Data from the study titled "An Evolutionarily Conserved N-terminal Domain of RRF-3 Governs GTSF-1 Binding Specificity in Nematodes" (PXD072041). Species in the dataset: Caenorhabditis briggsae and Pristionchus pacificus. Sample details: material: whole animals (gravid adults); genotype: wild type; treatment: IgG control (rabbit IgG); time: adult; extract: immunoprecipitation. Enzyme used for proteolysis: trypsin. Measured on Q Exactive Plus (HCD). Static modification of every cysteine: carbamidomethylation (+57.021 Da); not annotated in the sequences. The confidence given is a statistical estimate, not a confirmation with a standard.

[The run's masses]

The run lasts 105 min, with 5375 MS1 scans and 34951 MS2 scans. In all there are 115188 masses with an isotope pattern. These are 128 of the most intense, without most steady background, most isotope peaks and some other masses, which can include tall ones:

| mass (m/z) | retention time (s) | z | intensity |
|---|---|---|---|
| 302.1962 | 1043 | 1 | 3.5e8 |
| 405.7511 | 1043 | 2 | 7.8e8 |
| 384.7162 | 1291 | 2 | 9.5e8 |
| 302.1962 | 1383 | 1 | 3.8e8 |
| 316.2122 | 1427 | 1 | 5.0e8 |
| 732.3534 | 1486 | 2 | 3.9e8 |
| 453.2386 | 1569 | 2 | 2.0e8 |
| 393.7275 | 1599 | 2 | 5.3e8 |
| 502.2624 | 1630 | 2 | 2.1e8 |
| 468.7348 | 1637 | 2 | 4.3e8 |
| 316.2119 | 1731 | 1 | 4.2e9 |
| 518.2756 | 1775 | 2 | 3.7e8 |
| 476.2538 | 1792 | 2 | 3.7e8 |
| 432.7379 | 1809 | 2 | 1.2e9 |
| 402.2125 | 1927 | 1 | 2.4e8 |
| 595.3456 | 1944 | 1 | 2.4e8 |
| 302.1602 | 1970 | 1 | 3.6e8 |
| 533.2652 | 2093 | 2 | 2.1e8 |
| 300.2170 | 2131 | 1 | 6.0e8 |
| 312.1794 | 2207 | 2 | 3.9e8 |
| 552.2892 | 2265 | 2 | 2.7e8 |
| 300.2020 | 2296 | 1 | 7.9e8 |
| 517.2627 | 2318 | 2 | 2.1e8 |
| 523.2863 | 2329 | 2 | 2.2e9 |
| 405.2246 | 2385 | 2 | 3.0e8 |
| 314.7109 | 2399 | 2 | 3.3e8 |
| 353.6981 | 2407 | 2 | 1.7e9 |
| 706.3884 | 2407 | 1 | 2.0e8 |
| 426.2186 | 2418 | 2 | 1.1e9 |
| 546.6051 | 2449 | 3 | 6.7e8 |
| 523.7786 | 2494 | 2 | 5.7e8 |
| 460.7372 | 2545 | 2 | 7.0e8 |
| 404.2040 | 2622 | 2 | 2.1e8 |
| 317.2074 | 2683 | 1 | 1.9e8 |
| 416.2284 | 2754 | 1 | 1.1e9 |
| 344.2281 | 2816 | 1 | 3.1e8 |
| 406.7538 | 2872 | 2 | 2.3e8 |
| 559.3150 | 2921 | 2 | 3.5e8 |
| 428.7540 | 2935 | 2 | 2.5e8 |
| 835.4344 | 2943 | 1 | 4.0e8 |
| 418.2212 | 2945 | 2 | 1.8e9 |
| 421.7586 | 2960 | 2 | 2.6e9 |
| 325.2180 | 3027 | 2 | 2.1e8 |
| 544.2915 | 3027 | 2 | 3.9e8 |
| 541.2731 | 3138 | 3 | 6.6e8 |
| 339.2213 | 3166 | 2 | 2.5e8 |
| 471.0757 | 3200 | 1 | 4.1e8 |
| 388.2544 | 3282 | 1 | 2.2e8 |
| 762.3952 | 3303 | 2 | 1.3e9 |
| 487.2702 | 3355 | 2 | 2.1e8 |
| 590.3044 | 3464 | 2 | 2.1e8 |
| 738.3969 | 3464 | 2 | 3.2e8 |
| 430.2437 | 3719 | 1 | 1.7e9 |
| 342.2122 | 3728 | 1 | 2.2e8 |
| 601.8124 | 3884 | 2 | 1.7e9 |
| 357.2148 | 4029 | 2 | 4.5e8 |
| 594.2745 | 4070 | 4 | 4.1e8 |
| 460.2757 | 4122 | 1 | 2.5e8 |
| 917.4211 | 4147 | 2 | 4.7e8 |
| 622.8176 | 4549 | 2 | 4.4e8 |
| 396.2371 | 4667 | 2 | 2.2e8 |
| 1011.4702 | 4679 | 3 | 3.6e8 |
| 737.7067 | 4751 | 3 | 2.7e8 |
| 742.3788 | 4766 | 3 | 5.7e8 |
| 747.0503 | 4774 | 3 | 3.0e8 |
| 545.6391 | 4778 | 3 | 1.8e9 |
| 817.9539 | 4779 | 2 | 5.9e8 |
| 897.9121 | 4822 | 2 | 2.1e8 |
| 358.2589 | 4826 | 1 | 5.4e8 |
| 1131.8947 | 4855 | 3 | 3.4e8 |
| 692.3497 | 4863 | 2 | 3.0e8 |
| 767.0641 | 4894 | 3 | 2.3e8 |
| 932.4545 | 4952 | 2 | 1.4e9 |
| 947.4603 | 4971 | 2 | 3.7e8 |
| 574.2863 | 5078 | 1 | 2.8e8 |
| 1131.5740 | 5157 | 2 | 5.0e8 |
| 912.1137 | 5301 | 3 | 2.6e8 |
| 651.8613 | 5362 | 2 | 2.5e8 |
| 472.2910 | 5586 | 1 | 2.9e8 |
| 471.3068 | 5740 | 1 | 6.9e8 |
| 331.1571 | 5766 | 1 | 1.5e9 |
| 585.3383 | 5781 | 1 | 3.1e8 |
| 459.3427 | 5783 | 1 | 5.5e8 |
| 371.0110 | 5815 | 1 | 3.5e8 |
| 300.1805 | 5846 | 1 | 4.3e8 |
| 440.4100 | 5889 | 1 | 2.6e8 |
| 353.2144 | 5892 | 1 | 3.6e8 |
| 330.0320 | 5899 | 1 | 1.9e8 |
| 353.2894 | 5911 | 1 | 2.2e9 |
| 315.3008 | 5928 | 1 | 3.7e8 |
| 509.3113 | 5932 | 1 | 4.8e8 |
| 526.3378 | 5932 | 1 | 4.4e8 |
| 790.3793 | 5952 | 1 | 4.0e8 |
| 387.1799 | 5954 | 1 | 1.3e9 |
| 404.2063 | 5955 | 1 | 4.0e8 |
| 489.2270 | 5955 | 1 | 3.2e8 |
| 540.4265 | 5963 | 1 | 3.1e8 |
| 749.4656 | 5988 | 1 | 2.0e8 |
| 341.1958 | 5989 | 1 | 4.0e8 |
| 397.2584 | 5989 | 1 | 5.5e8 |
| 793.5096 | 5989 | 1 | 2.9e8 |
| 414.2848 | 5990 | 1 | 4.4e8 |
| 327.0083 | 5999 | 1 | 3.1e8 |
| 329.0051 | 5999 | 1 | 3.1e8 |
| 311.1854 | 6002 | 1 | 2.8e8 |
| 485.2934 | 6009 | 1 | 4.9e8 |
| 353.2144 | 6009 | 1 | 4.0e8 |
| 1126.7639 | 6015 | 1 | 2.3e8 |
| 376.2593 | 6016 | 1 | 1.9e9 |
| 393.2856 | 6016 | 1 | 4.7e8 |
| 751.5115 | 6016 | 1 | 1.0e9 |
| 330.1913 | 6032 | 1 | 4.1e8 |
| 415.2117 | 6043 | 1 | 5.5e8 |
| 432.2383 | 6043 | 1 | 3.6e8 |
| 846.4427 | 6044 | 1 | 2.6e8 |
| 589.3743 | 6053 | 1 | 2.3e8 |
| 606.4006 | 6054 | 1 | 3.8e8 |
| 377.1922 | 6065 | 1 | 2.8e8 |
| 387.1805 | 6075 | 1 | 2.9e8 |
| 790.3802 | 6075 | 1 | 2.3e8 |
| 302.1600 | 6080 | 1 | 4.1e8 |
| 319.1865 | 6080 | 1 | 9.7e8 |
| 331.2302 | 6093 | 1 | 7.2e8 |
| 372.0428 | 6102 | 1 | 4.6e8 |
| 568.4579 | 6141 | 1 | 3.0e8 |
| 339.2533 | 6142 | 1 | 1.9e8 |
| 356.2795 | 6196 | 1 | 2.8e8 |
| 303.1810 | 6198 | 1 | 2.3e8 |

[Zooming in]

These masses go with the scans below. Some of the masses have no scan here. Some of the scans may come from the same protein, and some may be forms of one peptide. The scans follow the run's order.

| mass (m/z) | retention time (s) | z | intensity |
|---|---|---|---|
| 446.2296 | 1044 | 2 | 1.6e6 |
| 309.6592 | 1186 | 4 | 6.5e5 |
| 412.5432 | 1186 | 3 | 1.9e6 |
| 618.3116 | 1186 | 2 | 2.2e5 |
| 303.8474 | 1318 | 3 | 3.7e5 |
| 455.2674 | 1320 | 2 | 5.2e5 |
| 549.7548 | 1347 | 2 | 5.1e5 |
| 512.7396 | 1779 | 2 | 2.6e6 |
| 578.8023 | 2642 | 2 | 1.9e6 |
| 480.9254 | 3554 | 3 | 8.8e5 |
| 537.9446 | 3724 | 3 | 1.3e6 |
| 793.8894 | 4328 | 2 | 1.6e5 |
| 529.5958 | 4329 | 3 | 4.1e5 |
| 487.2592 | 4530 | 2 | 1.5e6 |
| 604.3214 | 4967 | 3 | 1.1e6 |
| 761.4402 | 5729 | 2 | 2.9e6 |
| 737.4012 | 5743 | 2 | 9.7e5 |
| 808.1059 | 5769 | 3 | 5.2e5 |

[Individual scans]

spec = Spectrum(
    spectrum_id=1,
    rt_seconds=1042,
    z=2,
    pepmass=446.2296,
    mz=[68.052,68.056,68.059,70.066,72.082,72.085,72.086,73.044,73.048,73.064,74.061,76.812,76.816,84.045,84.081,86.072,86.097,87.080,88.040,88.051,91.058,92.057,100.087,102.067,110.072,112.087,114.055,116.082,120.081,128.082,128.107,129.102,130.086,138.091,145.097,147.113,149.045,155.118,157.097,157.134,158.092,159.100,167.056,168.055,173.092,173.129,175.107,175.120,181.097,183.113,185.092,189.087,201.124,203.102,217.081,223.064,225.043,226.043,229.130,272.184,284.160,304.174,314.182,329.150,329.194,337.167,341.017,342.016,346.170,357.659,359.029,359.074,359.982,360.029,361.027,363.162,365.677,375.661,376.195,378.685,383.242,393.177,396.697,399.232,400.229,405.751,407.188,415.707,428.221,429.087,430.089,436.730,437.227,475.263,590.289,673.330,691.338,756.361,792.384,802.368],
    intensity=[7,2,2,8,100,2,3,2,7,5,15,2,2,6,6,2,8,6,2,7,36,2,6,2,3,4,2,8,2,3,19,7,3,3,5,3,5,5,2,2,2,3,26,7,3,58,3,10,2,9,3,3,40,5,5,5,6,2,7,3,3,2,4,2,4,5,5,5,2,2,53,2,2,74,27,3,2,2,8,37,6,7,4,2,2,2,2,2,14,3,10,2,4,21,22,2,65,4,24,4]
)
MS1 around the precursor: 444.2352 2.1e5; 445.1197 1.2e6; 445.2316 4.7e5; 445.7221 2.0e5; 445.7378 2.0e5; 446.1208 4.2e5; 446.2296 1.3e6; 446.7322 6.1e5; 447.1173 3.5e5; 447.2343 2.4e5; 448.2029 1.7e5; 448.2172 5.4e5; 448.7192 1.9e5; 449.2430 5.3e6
Peptide: VTTDVNSR
Posterior probability: 0.90
Runners-up: none
From: Vinculin (WBGene00276993, A0A2A6BYP4, Pristionchus pacificus)
Peak identities:
| m/z | ion |
|---|---|
| 72.082 | immonium V |
| 74.061 | immonium T |
| 88.040 | immonium D |
| 112.087 | immonium R-NH3 |
| 158.092 | y1-NH3 |
| 173.129 | a2 |
| 175.107 | int. TT-CO |
| 175.120 | y1 |
| 183.113 | b2-H2O |
| 185.092 | int. TT-H2O |
| 189.087 | int. TD-CO |
| 201.124 | b2 |
| 203.102 | int. TT |
| 217.081 | int. TD |
| 229.130 | y4-H2O²⁺ |
| 284.160 | b3-H2O |
| 337.167 | y6-H2O²⁺ |
| 346.170 | y6²⁺ |
| 376.195 | y3 |
| 396.697 | y7²⁺ |
| 437.227 | precursor-H2O²⁺ |
| 475.263 | y4 |
| 590.289 | y5 |
| 673.330 | y6-H2O |
| 691.338 | y6 |
| 792.384 | y7 |

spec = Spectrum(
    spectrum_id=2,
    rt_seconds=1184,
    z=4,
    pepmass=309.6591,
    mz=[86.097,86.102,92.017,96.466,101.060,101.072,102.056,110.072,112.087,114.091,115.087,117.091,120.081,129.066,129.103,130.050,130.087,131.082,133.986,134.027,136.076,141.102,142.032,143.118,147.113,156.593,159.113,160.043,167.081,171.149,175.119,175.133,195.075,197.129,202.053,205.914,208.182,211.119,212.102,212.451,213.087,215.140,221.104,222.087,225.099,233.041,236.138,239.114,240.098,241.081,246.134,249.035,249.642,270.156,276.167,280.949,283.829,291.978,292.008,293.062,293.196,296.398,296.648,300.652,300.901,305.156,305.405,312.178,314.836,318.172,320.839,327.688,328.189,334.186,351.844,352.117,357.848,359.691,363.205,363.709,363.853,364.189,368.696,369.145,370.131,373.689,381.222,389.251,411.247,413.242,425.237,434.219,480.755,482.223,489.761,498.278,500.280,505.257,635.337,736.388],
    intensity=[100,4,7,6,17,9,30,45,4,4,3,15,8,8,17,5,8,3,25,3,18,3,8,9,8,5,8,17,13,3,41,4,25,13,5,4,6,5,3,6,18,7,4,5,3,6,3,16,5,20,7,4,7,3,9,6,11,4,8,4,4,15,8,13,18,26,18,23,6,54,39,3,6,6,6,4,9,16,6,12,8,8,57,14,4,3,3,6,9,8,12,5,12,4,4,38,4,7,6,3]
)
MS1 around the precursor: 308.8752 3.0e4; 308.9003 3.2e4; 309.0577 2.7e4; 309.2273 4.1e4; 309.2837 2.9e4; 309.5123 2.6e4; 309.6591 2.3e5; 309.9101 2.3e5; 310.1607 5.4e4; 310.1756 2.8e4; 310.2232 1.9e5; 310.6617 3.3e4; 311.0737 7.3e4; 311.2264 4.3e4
Peptide: QEELTHSVHR
Posterior probability: 0.99
Runners-up: none
From: Vinculin (WBGene00276993, A0A2A6BYP4, Pristionchus pacificus)
Peak identities:
| m/z | ion |
|---|---|
| 86.097 | immonium L/I |
| 101.072 | a1 |
| 102.056 | immonium E |
| 110.072 | immonium H |
| 112.087 | immonium R-NH3 |
| 156.593 | y2²⁺ |
| 175.119 | y1 |
| 197.129 | int. LT-H2O |
| 211.119 | int. TH-CO |
| 212.451 | y5³⁺ |
| 215.140 | int. LT |
| 221.104 | int. TH-H2O |
| 225.099 | int. HS |
| 239.114 | int. TH |
| 240.098 | b2-H2O |
| 241.081 | b2-NH3 |
| 246.134 | y6³⁺ |
| 249.642 | y4²⁺ |
| 283.829 | y7³⁺ |
| 305.156 | precursor-H2O⁴⁺ |
| 305.405 | precursor-NH3⁴⁺ |
| 312.178 | y2 |
| 318.172 | y5²⁺ |
| 359.691 | y6-H2O²⁺ |
| 368.696 | y6²⁺ |
| 369.145 | b3-H2O |
| 411.247 | y3 |
| 425.237 | y7²⁺ |
| 480.755 | y8-H2O²⁺ |
| 482.223 | b4-H2O |
| 489.761 | y8²⁺ |
| 498.278 | y4 |
| 635.337 | y5 |
| 736.388 | y6 |

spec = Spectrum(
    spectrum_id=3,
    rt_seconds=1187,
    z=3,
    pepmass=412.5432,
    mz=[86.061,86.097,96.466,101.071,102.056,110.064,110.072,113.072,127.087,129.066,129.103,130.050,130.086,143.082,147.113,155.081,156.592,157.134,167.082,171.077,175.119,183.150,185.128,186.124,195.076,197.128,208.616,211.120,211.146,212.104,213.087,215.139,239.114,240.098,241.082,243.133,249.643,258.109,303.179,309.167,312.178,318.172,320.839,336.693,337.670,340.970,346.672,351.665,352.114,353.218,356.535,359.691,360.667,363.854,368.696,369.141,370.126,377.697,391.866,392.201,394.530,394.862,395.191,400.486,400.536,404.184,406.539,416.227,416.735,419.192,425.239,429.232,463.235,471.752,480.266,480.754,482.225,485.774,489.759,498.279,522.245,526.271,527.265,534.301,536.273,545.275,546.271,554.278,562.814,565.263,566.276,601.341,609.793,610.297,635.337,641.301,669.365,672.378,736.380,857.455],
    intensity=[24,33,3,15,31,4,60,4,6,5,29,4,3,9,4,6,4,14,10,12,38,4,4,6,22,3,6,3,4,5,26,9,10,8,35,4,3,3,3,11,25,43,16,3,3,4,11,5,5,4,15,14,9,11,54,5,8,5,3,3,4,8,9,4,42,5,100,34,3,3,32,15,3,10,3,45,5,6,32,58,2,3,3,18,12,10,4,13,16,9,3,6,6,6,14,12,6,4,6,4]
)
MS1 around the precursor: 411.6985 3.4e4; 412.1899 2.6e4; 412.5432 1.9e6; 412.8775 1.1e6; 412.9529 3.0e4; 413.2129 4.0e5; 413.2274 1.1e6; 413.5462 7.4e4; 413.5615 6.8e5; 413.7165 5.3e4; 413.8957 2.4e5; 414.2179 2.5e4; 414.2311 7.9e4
Same neutral mass as scan 2, in a different charge state and at about the same time. Shared peaks include scan 2's y4, y4²⁺, y5, y5²⁺, y6, y6²⁺, y7²⁺ and y8²⁺.
Peptide: QEELTHSVHR
Posterior probability: 0.99
Runners-up: none
From: Vinculin (WBGene00276993, A0A2A6BYP4, Pristionchus pacificus)
Peak identities:
| m/z | ion |
|---|---|
| 86.097 | immonium L/I |
| 101.071 | a1 |
| 102.056 | immonium E |
| 110.072 | immonium H |
| 156.592 | y2²⁺ |
| 175.119 | y1 |
| 197.128 | int. LT-H2O |
| 211.120 | int. TH-CO |
| 215.139 | int. LT |
| 239.114 | int. TH |
| 240.098 | b2-H2O |
| 241.082 | b2-NH3 |
| 243.133 | int. EL |
| 249.643 | y4²⁺ |
| 258.109 | b2 |
| 309.167 | y5-H2O²⁺ |
| 312.178 | y2 |
| 318.172 | y5²⁺ |
| 359.691 | y6-H2O²⁺ |
| 360.667 | b6-H2O²⁺ |
| 368.696 | y6²⁺ |
| 369.141 | b3-H2O |
| 370.126 | b3-NH3 |
| 404.184 | b7-H2O²⁺ |
| 406.539 | precursor-H2O³⁺ |
| 425.239 | y7²⁺ |
| 480.266 | y4-H2O |
| 480.754 | y8-H2O²⁺ |
| 482.225 | b4-H2O |
| 489.759 | y8²⁺ |
| 498.279 | y4 |
| 522.245 | b9-H2O²⁺ |
| 545.275 | y9-H2O²⁺ |
| 554.278 | y9²⁺ |
| 635.337 | y5 |
| 736.380 | y6 |

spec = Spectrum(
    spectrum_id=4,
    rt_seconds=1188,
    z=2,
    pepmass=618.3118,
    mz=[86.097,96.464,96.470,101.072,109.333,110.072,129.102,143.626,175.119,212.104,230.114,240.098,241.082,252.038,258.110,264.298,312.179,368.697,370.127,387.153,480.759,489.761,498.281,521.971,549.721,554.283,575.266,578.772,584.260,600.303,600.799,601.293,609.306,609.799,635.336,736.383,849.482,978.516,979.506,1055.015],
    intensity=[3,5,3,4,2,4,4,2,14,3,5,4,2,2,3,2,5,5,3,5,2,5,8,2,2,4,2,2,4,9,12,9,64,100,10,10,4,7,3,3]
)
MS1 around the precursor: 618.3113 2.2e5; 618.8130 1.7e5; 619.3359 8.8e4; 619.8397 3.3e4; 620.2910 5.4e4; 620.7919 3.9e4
The same neutral mass as scan 3, at another charge and at about the same time. Recurring here: scan 3's y1, y2, y4, y5, y6, y6²⁺, y8²⁺ and y9²⁺.
Peptide: QEELTHSVHR
Posterior probability: 0.99
Runners-up: none
From: Vinculin (WBGene00276993, A0A2A6BYP4, Pristionchus pacificus)
Peak identities:
| m/z | ion |
|---|---|
| 86.097 | immonium L/I |
| 101.072 | a1 |
| 110.072 | immonium H |
| 175.119 | y1 |
| 230.114 | a2 |
| 240.098 | b2-H2O |
| 241.082 | b2-NH3 |
| 258.110 | b2 |
| 312.179 | y2 |
| 368.697 | y6²⁺ |
| 370.127 | b3-NH3 |
| 387.153 | b3 |
| 480.759 | y8-H2O²⁺ |
| 489.761 | y8²⁺ |
| 498.281 | y4 |
| 554.283 | y9²⁺ |
| 584.260 | b5-NH3 |
| 609.306 | precursor-H2O²⁺ |
| 609.799 | precursor-NH3²⁺ |
| 635.336 | y5 |
| 736.383 | y6 |
| 849.482 | y7 |
| 978.516 | y8 |

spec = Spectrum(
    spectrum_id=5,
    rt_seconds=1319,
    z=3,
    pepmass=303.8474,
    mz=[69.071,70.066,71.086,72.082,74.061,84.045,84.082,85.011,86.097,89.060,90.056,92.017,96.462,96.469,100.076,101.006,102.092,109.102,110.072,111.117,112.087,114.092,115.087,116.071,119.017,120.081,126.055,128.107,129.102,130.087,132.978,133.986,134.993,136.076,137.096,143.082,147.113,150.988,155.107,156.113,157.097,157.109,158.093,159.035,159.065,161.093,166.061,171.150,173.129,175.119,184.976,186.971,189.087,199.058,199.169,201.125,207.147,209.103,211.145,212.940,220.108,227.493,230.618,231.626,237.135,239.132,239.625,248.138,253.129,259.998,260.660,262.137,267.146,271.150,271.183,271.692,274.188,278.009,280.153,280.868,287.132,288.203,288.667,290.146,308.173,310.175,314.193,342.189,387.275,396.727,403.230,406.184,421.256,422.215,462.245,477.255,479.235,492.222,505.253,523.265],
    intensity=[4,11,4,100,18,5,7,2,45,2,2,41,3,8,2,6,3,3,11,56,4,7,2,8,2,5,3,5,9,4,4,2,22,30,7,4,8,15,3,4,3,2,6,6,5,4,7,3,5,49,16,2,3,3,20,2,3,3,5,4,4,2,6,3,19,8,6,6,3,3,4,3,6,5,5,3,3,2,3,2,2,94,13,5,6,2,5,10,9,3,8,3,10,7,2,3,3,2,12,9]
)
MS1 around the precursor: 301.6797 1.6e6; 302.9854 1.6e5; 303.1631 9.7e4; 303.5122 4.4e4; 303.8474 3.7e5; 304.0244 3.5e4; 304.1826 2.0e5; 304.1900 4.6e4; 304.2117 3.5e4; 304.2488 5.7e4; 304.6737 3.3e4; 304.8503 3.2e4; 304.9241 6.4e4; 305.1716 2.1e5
Peptide: VHANTVLR
Posterior probability: 0.98
Runners-up: none
From: START domain-containing protein (WBGene00094734, A0A2A6BUI0, Pristionchus pacificus)
Peak identities:
| m/z | ion |
|---|---|
| 72.082 | immonium V |
| 74.061 | immonium T |
| 86.097 | immonium L/I |
| 110.072 | immonium H |
| 112.087 | immonium R-NH3 |
| 157.109 | y1-H2O |
| 158.093 | y1-NH3 |
| 173.129 | int. TV-CO |
| 175.119 | y1 |
| 201.125 | int. TV |
| 209.103 | int. HA |
| 237.135 | b2 |
| 253.129 | b5-H2O²⁺ |
| 262.137 | b5²⁺ |
| 288.203 | y2 |
| 308.173 | b3 |
| 387.275 | y3 |
| 396.727 | y7-H2O²⁺ |
| 422.215 | b4 |
| 505.253 | b5-H2O |
| 523.265 | b5 |

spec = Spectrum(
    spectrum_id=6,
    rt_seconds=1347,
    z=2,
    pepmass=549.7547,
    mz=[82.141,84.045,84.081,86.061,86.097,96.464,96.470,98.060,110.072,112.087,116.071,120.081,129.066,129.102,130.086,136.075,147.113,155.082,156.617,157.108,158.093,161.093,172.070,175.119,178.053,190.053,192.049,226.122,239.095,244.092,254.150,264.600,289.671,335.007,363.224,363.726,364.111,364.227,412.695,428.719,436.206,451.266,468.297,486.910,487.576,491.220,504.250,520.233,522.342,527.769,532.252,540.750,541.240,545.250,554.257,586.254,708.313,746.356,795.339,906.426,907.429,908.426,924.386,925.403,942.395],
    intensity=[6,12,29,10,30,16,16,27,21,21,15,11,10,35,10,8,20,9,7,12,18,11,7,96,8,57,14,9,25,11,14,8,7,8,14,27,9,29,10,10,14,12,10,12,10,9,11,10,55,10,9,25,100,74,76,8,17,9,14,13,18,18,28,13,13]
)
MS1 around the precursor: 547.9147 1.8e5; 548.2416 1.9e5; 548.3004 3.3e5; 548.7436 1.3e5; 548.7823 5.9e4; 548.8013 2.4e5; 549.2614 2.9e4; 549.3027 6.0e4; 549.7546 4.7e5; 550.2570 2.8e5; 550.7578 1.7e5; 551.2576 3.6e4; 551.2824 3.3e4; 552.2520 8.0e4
Peptide: RICDYSER
Posterior probability: 0.95
Runners-up: none
From: Vinculin (WBGene00276993, A0A2A6BYP4, Pristionchus pacificus)
Peak identities:
| m/z | ion |
|---|---|
| 84.045 | immonium E-H2O |
| 86.097 | immonium L/I |
| 112.087 | immonium R-NH3 |
| 136.075 | immonium Y |
| 157.108 | y1-H2O |
| 158.093 | y1-NH3 |
| 175.119 | y1 |
| 540.750 | precursor-H2O²⁺ |
| 541.240 | precursor-NH3²⁺ |
| 545.250 | b4 |
| 554.257 | y4 |
| 708.313 | b5 |
| 795.339 | b6 |
| 924.386 | b7 |
| 942.395 | y7 |

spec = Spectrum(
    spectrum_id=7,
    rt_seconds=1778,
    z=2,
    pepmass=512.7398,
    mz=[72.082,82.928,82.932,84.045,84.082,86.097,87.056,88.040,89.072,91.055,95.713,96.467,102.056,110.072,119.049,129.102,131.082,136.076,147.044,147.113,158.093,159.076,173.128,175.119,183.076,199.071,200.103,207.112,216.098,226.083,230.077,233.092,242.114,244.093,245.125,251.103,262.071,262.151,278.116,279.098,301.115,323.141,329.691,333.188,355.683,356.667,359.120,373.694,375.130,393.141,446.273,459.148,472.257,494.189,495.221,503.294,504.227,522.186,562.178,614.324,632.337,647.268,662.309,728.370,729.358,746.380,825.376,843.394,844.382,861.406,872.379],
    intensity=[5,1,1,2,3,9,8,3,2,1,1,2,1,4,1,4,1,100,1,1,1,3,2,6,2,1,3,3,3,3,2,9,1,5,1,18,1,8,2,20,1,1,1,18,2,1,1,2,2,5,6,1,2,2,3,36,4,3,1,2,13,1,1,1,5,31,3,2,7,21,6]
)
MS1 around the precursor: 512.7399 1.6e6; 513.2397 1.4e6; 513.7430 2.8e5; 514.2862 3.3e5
Peptide: YDNEGLASR
Posterior probability: 0.99
Runners-up: none
From: Vinculin (WBGene00276993, A0A2A6BYP4, Pristionchus pacificus)
Peak identities:
| m/z | ion |
|---|---|
| 84.045 | immonium E-H2O |
| 86.097 | immonium L/I |
| 87.056 | immonium N |
| 88.040 | immonium D |
| 102.056 | immonium E |
| 131.082 | int. AS-CO |
| 136.076 | immonium Y |
| 158.093 | y1-NH3 |
| 159.076 | int. AS |
| 175.119 | y1 |
| 216.098 | int. NE-CO |
| 226.083 | int. NE-H2O |
| 230.077 | int. DN |
| 244.093 | int. NE |
| 245.125 | y2-NH3 |
| 251.103 | a2 |
| 262.151 | y2 |
| 279.098 | b2 |
| 301.115 | int. NEG |
| 333.188 | y3 |
| 359.120 | int. DNE |
| 373.694 | y7²⁺ |
| 375.130 | b3-H2O |
| 393.141 | b3 |
| 446.273 | y4 |
| 494.189 | a4 |
| 503.294 | y5 |
| 504.227 | precursor-NH3²⁺ |
| 522.186 | b4 |
| 562.178 | b5-NH3 |
| 614.324 | y6-H2O |
| 632.337 | y6 |
| 728.370 | y7-H2O |
| 729.358 | y7-NH3 |
| 746.380 | y7 |
| 843.394 | y8-H2O |
| 844.382 | y8-NH3 |
| 861.406 | y8 |

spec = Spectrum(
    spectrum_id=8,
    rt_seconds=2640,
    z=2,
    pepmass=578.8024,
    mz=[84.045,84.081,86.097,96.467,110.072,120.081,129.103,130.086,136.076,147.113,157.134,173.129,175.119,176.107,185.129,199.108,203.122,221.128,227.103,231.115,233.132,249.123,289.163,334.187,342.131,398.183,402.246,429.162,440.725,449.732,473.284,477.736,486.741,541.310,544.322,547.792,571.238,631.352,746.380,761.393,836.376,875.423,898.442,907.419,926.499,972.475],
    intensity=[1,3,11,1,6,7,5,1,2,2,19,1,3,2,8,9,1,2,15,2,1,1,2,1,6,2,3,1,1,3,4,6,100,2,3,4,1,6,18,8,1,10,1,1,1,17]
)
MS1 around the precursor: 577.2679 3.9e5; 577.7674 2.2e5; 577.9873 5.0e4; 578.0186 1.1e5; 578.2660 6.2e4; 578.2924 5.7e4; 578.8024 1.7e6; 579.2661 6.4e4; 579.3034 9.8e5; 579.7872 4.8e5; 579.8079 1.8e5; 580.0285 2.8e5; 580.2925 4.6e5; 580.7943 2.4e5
Peptide: ALPEDSAAINR
Posterior probability: 0.99
Runners-up: none
From: Vinculin (WBGene00276993, A0A2A6BYP4, Pristionchus pacificus)
Peak identities:
| m/z | ion |
|---|---|
| 84.045 | immonium E-H2O |
| 86.097 | immonium L/I |
| 157.134 | a2 |
| 175.119 | y1 |
| 185.129 | b2 |
| 199.108 | int. PE-CO |
| 227.103 | int. PE |
| 289.163 | y2 |
| 342.131 | int. PED |
| 402.246 | y3 |
| 429.162 | int. PEDS |
| 473.284 | y4 |
| 477.736 | y9-H2O²⁺ |
| 486.741 | y9²⁺ |
| 544.322 | y5 |
| 571.238 | int. PEDSAA |
| 631.352 | y6 |
| 746.380 | y7 |
| 875.423 | y8 |
| 972.475 | y9 |

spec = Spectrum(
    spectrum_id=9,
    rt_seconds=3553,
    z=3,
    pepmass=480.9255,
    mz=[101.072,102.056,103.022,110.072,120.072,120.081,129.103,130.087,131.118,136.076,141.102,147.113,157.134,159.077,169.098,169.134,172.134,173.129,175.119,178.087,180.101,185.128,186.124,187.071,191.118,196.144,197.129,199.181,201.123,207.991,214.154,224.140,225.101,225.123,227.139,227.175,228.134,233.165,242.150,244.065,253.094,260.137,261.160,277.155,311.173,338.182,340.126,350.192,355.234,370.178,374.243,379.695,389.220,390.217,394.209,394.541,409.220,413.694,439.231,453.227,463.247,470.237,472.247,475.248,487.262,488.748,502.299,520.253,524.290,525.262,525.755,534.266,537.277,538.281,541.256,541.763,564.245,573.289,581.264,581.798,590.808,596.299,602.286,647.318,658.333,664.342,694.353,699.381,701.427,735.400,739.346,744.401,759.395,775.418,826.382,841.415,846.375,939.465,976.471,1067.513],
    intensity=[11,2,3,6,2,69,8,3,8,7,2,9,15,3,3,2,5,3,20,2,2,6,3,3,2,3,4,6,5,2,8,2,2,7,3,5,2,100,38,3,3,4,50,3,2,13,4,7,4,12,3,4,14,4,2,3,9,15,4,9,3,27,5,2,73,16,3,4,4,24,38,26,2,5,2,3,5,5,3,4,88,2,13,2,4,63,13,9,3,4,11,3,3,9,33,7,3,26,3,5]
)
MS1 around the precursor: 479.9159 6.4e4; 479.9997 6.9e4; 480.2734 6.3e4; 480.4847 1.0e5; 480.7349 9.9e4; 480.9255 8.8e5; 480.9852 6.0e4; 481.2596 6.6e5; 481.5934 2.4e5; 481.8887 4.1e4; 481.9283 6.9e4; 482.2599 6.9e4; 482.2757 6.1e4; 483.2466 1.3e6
Peptide: IFIQISHDPSQR
Posterior probability: 0.99
Runners-up: none
From: Vinculin (WBGene00276993, A0A2A6BYP4, Pristionchus pacificus)
Peak identities:
| m/z | ion |
|---|---|
| 101.072 | immonium Q |
| 110.072 | immonium H |
| 120.081 | immonium F |
| 173.129 | int. IS-CO |
| 175.119 | y1 |
| 201.123 | int. IS |
| 214.154 | int. IQ-CO |
| 233.165 | a2 |
| 242.150 | int. IQ |
| 253.094 | int. HD |
| 261.160 | b2 |
| 338.182 | int. ISH |
| 340.126 | int. SHD |
| 355.234 | int. IQI |
| 370.178 | y6²⁺ |
| 374.243 | b3 |
| 389.220 | int. FIQ |
| 394.209 | y10³⁺ |
| 394.541 | y10³⁺+i |
| 413.694 | y7²⁺ |
| 470.237 | y8²⁺ |
| 475.248 | precursor-NH3³⁺ |
| 487.262 | y4 |
| 502.299 | b4 |
| 525.262 | y9-H2O²⁺ |
| 525.755 | y9-NH3²⁺ |
| 534.266 | y9²⁺ |
| 581.798 | y10-H2O²⁺ |
| 590.808 | y10²⁺ |
| 602.286 | y5 |
| 664.342 | y11²⁺ |
| 739.346 | y6 |
| 826.382 | y7 |
| 939.465 | y8 |

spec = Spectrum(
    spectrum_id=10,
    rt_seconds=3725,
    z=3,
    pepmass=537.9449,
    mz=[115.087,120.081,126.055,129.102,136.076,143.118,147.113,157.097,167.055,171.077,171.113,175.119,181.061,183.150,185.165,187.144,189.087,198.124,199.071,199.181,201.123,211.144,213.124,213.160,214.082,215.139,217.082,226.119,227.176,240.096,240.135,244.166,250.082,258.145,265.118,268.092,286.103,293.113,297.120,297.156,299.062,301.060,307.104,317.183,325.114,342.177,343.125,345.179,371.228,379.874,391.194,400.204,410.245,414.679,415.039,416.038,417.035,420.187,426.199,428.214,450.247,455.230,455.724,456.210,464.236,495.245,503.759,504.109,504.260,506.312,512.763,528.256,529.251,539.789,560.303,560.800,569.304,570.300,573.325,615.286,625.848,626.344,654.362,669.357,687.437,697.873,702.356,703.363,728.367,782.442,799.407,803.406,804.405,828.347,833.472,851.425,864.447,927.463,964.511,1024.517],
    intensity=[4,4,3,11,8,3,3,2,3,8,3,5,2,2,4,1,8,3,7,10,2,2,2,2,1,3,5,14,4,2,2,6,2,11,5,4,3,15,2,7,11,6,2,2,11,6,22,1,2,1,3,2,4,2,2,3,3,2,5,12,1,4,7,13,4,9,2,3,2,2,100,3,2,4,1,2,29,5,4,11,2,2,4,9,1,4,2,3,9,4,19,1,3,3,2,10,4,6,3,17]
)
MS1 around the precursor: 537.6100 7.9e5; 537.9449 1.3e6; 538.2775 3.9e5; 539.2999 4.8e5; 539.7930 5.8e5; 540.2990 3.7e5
Peptide: ESSGLLPQALSHSER selected as M+1
Posterior probability: 0.99
Runners-up: none
From: Vinculin (WBGene00276993, A0A2A6BYP4, Pristionchus pacificus)
Peak identities:
| m/z | ion |
|---|---|
| 143.118 | int. GL-CO |
| 171.113 | int. GL |
| 175.119 | y1 |
| 183.150 | int. LP-CO |
| 189.087 | a2 |
| 198.124 | int. PQ-CO |
| 199.071 | b2-H2O |
| 199.181 | int. LL-CO |
| 201.123 | int. LS |
| 211.144 | int. LP |
| 217.082 | b2 |
| 226.119 | int. PQ |
| 227.176 | int. LL |
| 240.135 | int. SGL-H2O |
| 258.145 | int. SGL |
| 286.103 | b3-H2O |
| 297.156 | int. PQA |
| 343.125 | b4-H2O |
| 345.179 | int. SSGL |
| 371.228 | int. SGLL |
| 391.194 | y3 |
| 400.204 | y7²⁺ |
| 455.230 | y8-H2O²⁺ |
| 455.724 | y8-NH3²⁺ |
| 456.210 | b5-H2O |
| 464.236 | y8²⁺ |
| 503.759 | y9-H2O²⁺ |
| 504.260 | y9-H2O²⁺+i |
| 512.763 | y9²⁺ |
| 528.256 | y4 |
| 560.303 | y10-H2O²⁺ |
| 560.800 | y10-H2O²⁺+i |
| 569.304 | y10²⁺ |
| 615.286 | y5 |
| 625.848 | y11²⁺ |
| 626.344 | y11²⁺+i |
| 654.362 | y12²⁺ |
| 697.873 | y13²⁺ |
| 728.367 | y6 |
| 799.407 | y7 |
| 927.463 | y8 |
| 1024.517 | y9 |

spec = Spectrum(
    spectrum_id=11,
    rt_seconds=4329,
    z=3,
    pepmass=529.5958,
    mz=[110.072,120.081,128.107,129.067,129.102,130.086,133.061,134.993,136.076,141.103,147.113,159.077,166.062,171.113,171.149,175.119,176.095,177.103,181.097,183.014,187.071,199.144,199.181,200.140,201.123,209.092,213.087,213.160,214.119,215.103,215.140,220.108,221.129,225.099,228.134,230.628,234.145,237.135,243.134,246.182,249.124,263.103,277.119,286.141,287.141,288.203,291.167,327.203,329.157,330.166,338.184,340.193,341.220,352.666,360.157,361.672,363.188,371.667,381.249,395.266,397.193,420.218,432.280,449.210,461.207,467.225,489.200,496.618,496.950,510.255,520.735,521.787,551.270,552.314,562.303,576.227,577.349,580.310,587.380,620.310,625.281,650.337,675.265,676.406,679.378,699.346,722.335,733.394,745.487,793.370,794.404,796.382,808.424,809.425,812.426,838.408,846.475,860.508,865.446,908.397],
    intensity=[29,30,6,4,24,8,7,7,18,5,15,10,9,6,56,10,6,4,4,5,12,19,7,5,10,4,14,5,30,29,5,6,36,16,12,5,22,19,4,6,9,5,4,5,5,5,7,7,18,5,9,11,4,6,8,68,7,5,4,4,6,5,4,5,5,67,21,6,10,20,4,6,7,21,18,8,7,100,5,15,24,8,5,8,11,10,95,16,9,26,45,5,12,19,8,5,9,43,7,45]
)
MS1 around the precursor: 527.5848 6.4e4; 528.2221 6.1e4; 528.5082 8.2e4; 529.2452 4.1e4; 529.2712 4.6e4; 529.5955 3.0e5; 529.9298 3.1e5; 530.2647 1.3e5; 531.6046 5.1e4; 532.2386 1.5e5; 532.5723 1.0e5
Peptide: HSLEIVDAPDFESK
Posterior probability: 0.99
Runners-up: none
From: START domain-containing protein (WBGene00094734, A0A2A6BUI0, Pristionchus pacificus)
Peak identities:
| m/z | ion |
|---|---|
| 110.072 | immonium H |
| 120.081 | immonium F |
| 129.102 | y1-H2O |
| 130.086 | y1-NH3 |
| 147.113 | y1 |
| 159.077 | int. DA-CO |
| 187.071 | int. DA |
| 201.123 | int. SL |
| 213.087 | int. PD |
| 213.160 | int. IV |
| 215.103 | int. VD |
| 215.140 | int. LE-CO |
| 225.099 | b2 |
| 234.145 | y2 |
| 243.134 | int. LE |
| 249.124 | int. FE-CO |
| 263.103 | int. DF |
| 277.119 | int. FE |
| 286.141 | int. VDA |
| 330.166 | int. SLE |
| 338.184 | b3 |
| 340.193 | b6²⁺ |
| 352.666 | y6-H2O²⁺ |
| 360.157 | int. PDF |
| 361.672 | y6²⁺ |
| 363.188 | y3 |
| 397.193 | y7²⁺ |
| 449.210 | b4-H2O |
| 467.225 | b4 |
| 489.200 | int. PDFE |
| 510.255 | y4 |
| 552.314 | a5 |
| 562.303 | b5-H2O |
| 576.227 | int. PDFES |
| 580.310 | b5 |
| 625.281 | y5 |
| 679.378 | b6 |
| 722.335 | y6 |
| 793.370 | y7 |
| 794.404 | b7 |
| 865.446 | b8 |
| 908.397 | y8 |

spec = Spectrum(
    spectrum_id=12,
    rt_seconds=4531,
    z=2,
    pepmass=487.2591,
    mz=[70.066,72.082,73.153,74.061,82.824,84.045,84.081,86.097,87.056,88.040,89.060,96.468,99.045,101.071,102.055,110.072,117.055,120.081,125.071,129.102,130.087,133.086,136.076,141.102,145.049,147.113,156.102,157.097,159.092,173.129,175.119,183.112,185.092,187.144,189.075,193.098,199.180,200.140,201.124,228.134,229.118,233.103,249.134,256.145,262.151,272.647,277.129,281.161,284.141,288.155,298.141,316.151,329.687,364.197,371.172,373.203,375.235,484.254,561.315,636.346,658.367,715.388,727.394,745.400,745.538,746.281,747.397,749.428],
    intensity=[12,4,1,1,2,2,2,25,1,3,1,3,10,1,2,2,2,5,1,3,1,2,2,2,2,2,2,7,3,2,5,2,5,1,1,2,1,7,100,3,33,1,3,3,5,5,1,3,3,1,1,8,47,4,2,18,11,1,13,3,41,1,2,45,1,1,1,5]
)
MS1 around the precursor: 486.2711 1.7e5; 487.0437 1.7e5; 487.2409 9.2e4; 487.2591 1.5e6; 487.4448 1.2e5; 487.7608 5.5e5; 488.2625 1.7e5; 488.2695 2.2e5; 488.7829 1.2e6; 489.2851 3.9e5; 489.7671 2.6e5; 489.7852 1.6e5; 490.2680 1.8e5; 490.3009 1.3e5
Peptide: DISPWLSR
Posterior probability: 0.99
Runners-up: none
From: Vinculin (WBGene00276993, A0A2A6BYP4, Pristionchus pacificus)
Peak identities:
| m/z | ion |
|---|---|
| 70.066 | immonium P |
| 86.097 | immonium L/I |
| 88.040 | a1 |
| 157.097 | int. SP-CO |
| 159.092 | immonium W |
| 175.119 | y1 |
| 185.092 | int. SP |
| 201.124 | a2 |
| 229.118 | b2 |
| 256.145 | int. PW-CO |
| 262.151 | y2 |
| 272.647 | y4-NH3²⁺ |
| 281.161 | y4²⁺ |
| 284.141 | int. PW |
| 288.155 | a3 |
| 298.141 | b3-H2O |
| 316.151 | b3 |
| 329.687 | y5²⁺ |
| 364.197 | y6-H2O²⁺ |
| 371.172 | int. SPW |
| 373.203 | y6²⁺ |
| 375.235 | y3 |
| 484.254 | int. ISPW |
| 561.315 | y4 |
| 658.367 | y5 |
| 727.394 | y6-H2O |
| 745.400 | y6 |

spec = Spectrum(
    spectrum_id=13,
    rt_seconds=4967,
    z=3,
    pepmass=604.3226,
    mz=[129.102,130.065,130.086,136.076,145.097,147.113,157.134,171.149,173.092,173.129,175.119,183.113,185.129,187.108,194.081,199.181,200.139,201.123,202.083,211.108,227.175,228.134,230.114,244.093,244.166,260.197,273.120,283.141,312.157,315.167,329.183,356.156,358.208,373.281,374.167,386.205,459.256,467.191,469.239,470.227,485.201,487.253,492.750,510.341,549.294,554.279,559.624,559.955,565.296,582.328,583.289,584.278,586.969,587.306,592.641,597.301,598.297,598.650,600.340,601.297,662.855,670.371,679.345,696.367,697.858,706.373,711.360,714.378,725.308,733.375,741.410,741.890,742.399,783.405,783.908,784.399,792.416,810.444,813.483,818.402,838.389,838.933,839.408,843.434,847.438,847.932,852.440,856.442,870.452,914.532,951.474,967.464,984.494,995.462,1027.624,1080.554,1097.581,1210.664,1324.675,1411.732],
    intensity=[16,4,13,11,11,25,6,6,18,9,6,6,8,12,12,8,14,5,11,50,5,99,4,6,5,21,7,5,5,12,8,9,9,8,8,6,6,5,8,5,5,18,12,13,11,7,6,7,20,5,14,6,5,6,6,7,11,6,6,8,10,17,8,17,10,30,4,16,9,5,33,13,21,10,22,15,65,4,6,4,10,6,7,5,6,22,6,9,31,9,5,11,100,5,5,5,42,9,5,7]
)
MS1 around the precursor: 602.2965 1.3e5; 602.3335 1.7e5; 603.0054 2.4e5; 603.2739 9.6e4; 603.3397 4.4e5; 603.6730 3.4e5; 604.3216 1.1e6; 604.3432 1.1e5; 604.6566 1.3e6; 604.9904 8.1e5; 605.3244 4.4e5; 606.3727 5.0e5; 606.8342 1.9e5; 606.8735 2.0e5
Peptide: VQTASNLLNEACHILK
Posterior probability: 0.99
Runners-up: none
From: Vinculin (WBGene00276993, A0A2A6BYP4, Pristionchus pacificus)
Peak identities:
| m/z | ion |
|---|---|
| 129.102 | y1-H2O |
| 130.086 | y1-NH3 |
| 145.097 | int. TA-CO |
| 147.113 | y1 |
| 173.092 | int. TA |
| 199.181 | int. LL-CO |
| 200.139 | a2 |
| 202.083 | int. SN |
| 211.108 | b2-NH3 |
| 227.175 | int. LL |
| 228.134 | b2 |
| 230.114 | int. QT |
| 244.093 | int. NE |
| 260.197 | y2 |
| 273.120 | int. ASN |
| 312.157 | b3-NH3 |
| 315.167 | int. SNL |
| 329.183 | b3 |
| 373.281 | y3 |
| 374.167 | int. TASN |
| 386.205 | int. ASNL |
| 459.256 | a5 |
| 469.239 | b5-H2O |
| 470.227 | b5-NH3 |
| 487.253 | b5 |
| 492.750 | y8²⁺ |
| 510.341 | y4 |
| 549.294 | y9²⁺ |
| 583.289 | b6-H2O |
| 598.650 | precursor-NH3³⁺ |
| 601.297 | b6 |
| 662.855 | y11²⁺ |
| 670.371 | y5 |
| 696.367 | b7-H2O |
| 697.858 | y12-NH3²⁺ |
| 706.373 | y12²⁺ |
| 714.378 | b7 |
| 733.375 | y13-NH3²⁺ |
| 741.410 | y6 |
| 741.890 | y13²⁺ |
| 783.405 | y14-H2O²⁺ |
| 783.908 | y14-NH3²⁺ |
| 792.416 | y14²⁺ |
| 810.444 | b8-NH3 |
| 847.438 | y15-H2O²⁺ |
| 847.932 | y15-NH3²⁺ |
| 852.440 | y7-H2O |
| 856.442 | y15²⁺ |
| 870.452 | y7 |
| 967.464 | y8-NH3 |
| 984.494 | y8 |
| 1080.554 | y9-NH3 |
| 1097.581 | y9 |
| 1210.664 | y10 |
| 1411.732 | y12 |

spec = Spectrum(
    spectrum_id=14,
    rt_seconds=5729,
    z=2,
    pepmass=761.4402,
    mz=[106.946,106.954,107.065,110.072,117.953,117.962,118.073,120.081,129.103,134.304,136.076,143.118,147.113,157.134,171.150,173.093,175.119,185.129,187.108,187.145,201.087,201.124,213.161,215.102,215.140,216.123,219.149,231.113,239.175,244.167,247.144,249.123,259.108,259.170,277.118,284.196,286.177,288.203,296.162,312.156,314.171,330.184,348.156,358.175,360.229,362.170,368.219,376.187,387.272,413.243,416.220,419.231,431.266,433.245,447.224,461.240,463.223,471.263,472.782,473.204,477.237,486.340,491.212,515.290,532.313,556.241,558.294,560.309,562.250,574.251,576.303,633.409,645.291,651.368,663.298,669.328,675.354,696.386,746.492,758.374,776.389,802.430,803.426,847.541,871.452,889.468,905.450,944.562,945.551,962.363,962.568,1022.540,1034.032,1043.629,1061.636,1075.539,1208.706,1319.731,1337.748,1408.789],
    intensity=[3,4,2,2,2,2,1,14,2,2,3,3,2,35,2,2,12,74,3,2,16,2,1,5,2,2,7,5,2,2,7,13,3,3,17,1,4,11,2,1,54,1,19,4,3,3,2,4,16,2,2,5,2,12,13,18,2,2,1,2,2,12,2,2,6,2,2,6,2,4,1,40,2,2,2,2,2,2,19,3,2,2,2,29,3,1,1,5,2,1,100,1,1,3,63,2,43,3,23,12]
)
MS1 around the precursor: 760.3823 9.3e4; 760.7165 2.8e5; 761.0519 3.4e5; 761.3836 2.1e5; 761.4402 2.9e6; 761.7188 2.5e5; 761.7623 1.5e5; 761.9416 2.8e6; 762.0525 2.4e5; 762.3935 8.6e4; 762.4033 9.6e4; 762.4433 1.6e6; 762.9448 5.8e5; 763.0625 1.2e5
Peptide: IAEFVDTIFVVLR
Posterior probability: 0.99
Runners-up: none
From: Very-long-chain 3-oxoacyl-CoA synthase (WBGene00092578, A0A8R1U4V9, Pristionchus pacificus)
Peak identities:
| m/z | ion |
|---|---|
| 120.081 | immonium F |
| 157.134 | a2 |
| 173.093 | int. AE-CO |
| 175.119 | y1 |
| 185.129 | b2 |
| 187.108 | int. VD-CO |
| 187.145 | int. TI-CO |
| 201.087 | int. AE |
| 213.161 | int. VL |
| 215.102 | int. VD |
| 215.140 | int. TI |
| 219.149 | int. FV-CO |
| 247.144 | int. FV |
| 249.123 | int. EF-CO |
| 259.108 | int. EF-H2O |
| 277.118 | int. EF |
| 286.177 | a3 |
| 288.203 | y2 |
| 296.162 | b3-H2O |
| 314.171 | b3 |
| 348.156 | int. AEF |
| 358.175 | int. EFV-H2O |
| 360.229 | int. IFV |
| 362.170 | int. FVD |
| 376.187 | int. EFV |
| 387.272 | y3 |
| 433.245 | a4 |
| 447.224 | int. AEFV |
| 461.240 | b4 |
| 472.782 | y8-H2O²⁺ |
| 477.237 | int. DTIF |
| 486.340 | y4 |
| 491.212 | int. EFVD |
| 532.313 | a5 |
| 560.309 | b5 |
| 633.409 | y5 |
| 696.386 | y12-NH3²⁺ |
| 746.492 | y6 |
| 758.374 | b7-H2O |
| 776.389 | b7 |
| 847.541 | y7 |
| 871.452 | b8-H2O |
| 889.468 | b8 |
| 944.562 | y8-H2O |
| 962.568 | y8 |
| 1043.629 | y9-H2O |
| 1061.636 | y9 |
| 1208.706 | y10 |
| 1319.731 | y11-H2O |
| 1337.748 | y11 |
| 1408.789 | y12 |

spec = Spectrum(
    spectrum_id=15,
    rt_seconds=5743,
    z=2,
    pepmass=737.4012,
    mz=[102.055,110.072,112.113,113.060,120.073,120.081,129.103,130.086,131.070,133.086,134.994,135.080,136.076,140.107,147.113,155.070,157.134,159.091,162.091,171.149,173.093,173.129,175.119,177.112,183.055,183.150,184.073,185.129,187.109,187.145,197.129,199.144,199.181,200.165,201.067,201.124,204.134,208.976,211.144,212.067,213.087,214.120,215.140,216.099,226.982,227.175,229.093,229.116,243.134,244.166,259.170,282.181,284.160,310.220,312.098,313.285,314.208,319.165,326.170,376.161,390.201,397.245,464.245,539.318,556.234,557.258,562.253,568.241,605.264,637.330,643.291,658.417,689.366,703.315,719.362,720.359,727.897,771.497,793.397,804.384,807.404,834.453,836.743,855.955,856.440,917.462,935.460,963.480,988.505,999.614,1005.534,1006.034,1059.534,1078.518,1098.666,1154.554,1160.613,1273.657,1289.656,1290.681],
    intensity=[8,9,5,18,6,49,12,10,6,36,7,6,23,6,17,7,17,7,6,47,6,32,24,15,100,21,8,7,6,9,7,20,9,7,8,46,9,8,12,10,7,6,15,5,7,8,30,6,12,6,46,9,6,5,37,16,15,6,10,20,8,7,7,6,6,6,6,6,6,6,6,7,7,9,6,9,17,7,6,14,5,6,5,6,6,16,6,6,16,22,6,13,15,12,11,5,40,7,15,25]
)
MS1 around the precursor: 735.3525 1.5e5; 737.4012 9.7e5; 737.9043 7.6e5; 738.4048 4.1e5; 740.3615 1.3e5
Peptide: SLLTAALDWLADGK
Posterior probability: 0.99
Runners-up: none
From: Vinculin (WBGene00276993, A0A2A6BYP4, Pristionchus pacificus)
Peak identities:
| m/z | ion |
|---|---|
| 129.103 | y1-H2O |
| 130.086 | y1-NH3 |
| 147.113 | y1 |
| 159.091 | immonium W |
| 173.129 | a2 |
| 187.109 | y2-NH3 |
| 201.124 | b2 |
| 204.134 | y2 |
| 314.208 | b3 |
| 319.165 | y3 |
| 390.201 | y4 |
| 397.245 | b4-H2O |
| 539.318 | b6-H2O |
| 689.366 | y6 |
| 804.384 | y7 |
| 917.462 | y8 |
| 988.505 | y9 |
| 1059.534 | y10 |
| 1160.613 | y11 |
| 1273.657 | y12 |

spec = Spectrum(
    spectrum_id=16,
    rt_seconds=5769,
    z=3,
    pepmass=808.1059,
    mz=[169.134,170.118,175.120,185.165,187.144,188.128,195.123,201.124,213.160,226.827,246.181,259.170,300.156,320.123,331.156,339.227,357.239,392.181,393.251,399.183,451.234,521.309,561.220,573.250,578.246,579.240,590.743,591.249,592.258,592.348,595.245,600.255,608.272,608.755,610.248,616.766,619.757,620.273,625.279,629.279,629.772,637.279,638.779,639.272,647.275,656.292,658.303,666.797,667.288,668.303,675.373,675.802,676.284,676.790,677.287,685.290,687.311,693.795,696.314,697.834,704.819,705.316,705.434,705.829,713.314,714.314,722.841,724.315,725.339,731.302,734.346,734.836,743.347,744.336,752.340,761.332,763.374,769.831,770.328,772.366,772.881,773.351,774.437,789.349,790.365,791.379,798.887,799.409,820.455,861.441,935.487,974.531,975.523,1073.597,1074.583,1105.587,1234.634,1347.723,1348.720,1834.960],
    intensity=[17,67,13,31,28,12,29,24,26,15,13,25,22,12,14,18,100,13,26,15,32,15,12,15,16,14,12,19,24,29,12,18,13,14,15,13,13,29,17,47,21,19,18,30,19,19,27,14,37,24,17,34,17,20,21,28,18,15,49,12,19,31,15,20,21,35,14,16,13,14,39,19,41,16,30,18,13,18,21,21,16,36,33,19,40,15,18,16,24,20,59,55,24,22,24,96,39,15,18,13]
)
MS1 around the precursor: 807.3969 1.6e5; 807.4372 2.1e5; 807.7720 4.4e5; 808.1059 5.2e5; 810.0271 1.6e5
Peptide: VLDYLAVAEVIEGIDDLAQFVK selected as M+2
Posterior probability: 0.99
Runners-up: none
From: Vinculin (WBGene00276993, A0A2A6BYP4, Pristionchus pacificus)
Peak identities:
| m/z | ion |
|---|---|
| 185.165 | a2 |
| 213.160 | b2 |
| 246.181 | y2 |
| 300.156 | int. VAE |
| 392.181 | int. LDY |
| 393.251 | y3 |
| 521.309 | y4 |
| 592.348 | y5 |
| 675.373 | b6 |
| 705.434 | y6 |
| 774.437 | b7 |
| 820.455 | y7 |
| 935.487 | y8 |
| 974.531 | b9 |
| 1073.597 | b10 |
| 1105.587 | y10 |
| 1234.634 | y11 |
| 1347.723 | y12 |
| 1348.720 | y12+i |

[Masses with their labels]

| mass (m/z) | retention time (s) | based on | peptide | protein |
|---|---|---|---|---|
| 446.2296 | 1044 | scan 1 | VTTDVNSR | Vinculin (A0A2A6BYP4) |
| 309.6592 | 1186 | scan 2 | QEELTHSVHR | Vinculin (A0A2A6BYP4) |
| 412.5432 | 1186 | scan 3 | QEELTHSVHR | Vinculin (A0A2A6BYP4) |
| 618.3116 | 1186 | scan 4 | QEELTHSVHR | Vinculin (A0A2A6BYP4) |
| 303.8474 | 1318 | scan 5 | VHANTVLR | START domain-containing protein (A0A2A6BUI0) |
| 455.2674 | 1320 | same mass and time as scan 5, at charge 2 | VHANTVLR | START domain-containing protein (A0A2A6BUI0) |
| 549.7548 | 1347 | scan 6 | RICDYSER | Vinculin (A0A2A6BYP4) |
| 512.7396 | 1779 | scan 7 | YDNEGLASR | Vinculin (A0A2A6BYP4) |
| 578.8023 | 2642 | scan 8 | ALPEDSAAINR | Vinculin (A0A2A6BYP4) |
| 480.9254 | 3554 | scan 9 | IFIQISHDPSQR | Vinculin (A0A2A6BYP4) |
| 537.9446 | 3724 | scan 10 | ESSGLLPQALSHSER selected as M+1 | Vinculin (A0A2A6BYP4) |
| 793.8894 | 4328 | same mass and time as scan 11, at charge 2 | HSLEIVDAPDFESK | START domain-containing protein (A0A2A6BUI0) |
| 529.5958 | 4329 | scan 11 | HSLEIVDAPDFESK | START domain-containing protein (A0A2A6BUI0) |
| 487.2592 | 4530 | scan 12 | DISPWLSR | Vinculin (A0A2A6BYP4) |
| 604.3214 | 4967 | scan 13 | VQTASNLLNEACHILK | Vinculin (A0A2A6BYP4) |
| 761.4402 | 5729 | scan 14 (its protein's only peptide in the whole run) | IAEFVDTIFVVLR | Very-long-chain 3-oxoacyl-CoA synthase (A0A8R1U4V9) (rests on one peptide) |
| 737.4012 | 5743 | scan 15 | SLLTAALDWLADGK | Vinculin (A0A2A6BYP4) |
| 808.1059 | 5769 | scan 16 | VLDYLAVAEVIEGIDDLAQFVK selected as M+2 | Vinculin (A0A2A6BYP4) |

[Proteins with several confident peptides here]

- Scans 1, 2, 3, 4, 6, 7, 8, 9, 10, 12, 13, 15 and 16: 11 peptides of Vinculin (WBGene00276993, A0A2A6BYP4, Pristionchus pacificus). These scans cover residues 142-157, 202-249, 272-283, 337-350, 363-370, 375-385, 406-414 and 427-441 of its 1063 residues.
- Scans 5 and 11: 2 peptides of START domain-containing protein (WBGene00094734, A0A2A6BUI0, Pristionchus pacificus). These scans cover residues 42-55 and 232-239 of its 246 residues.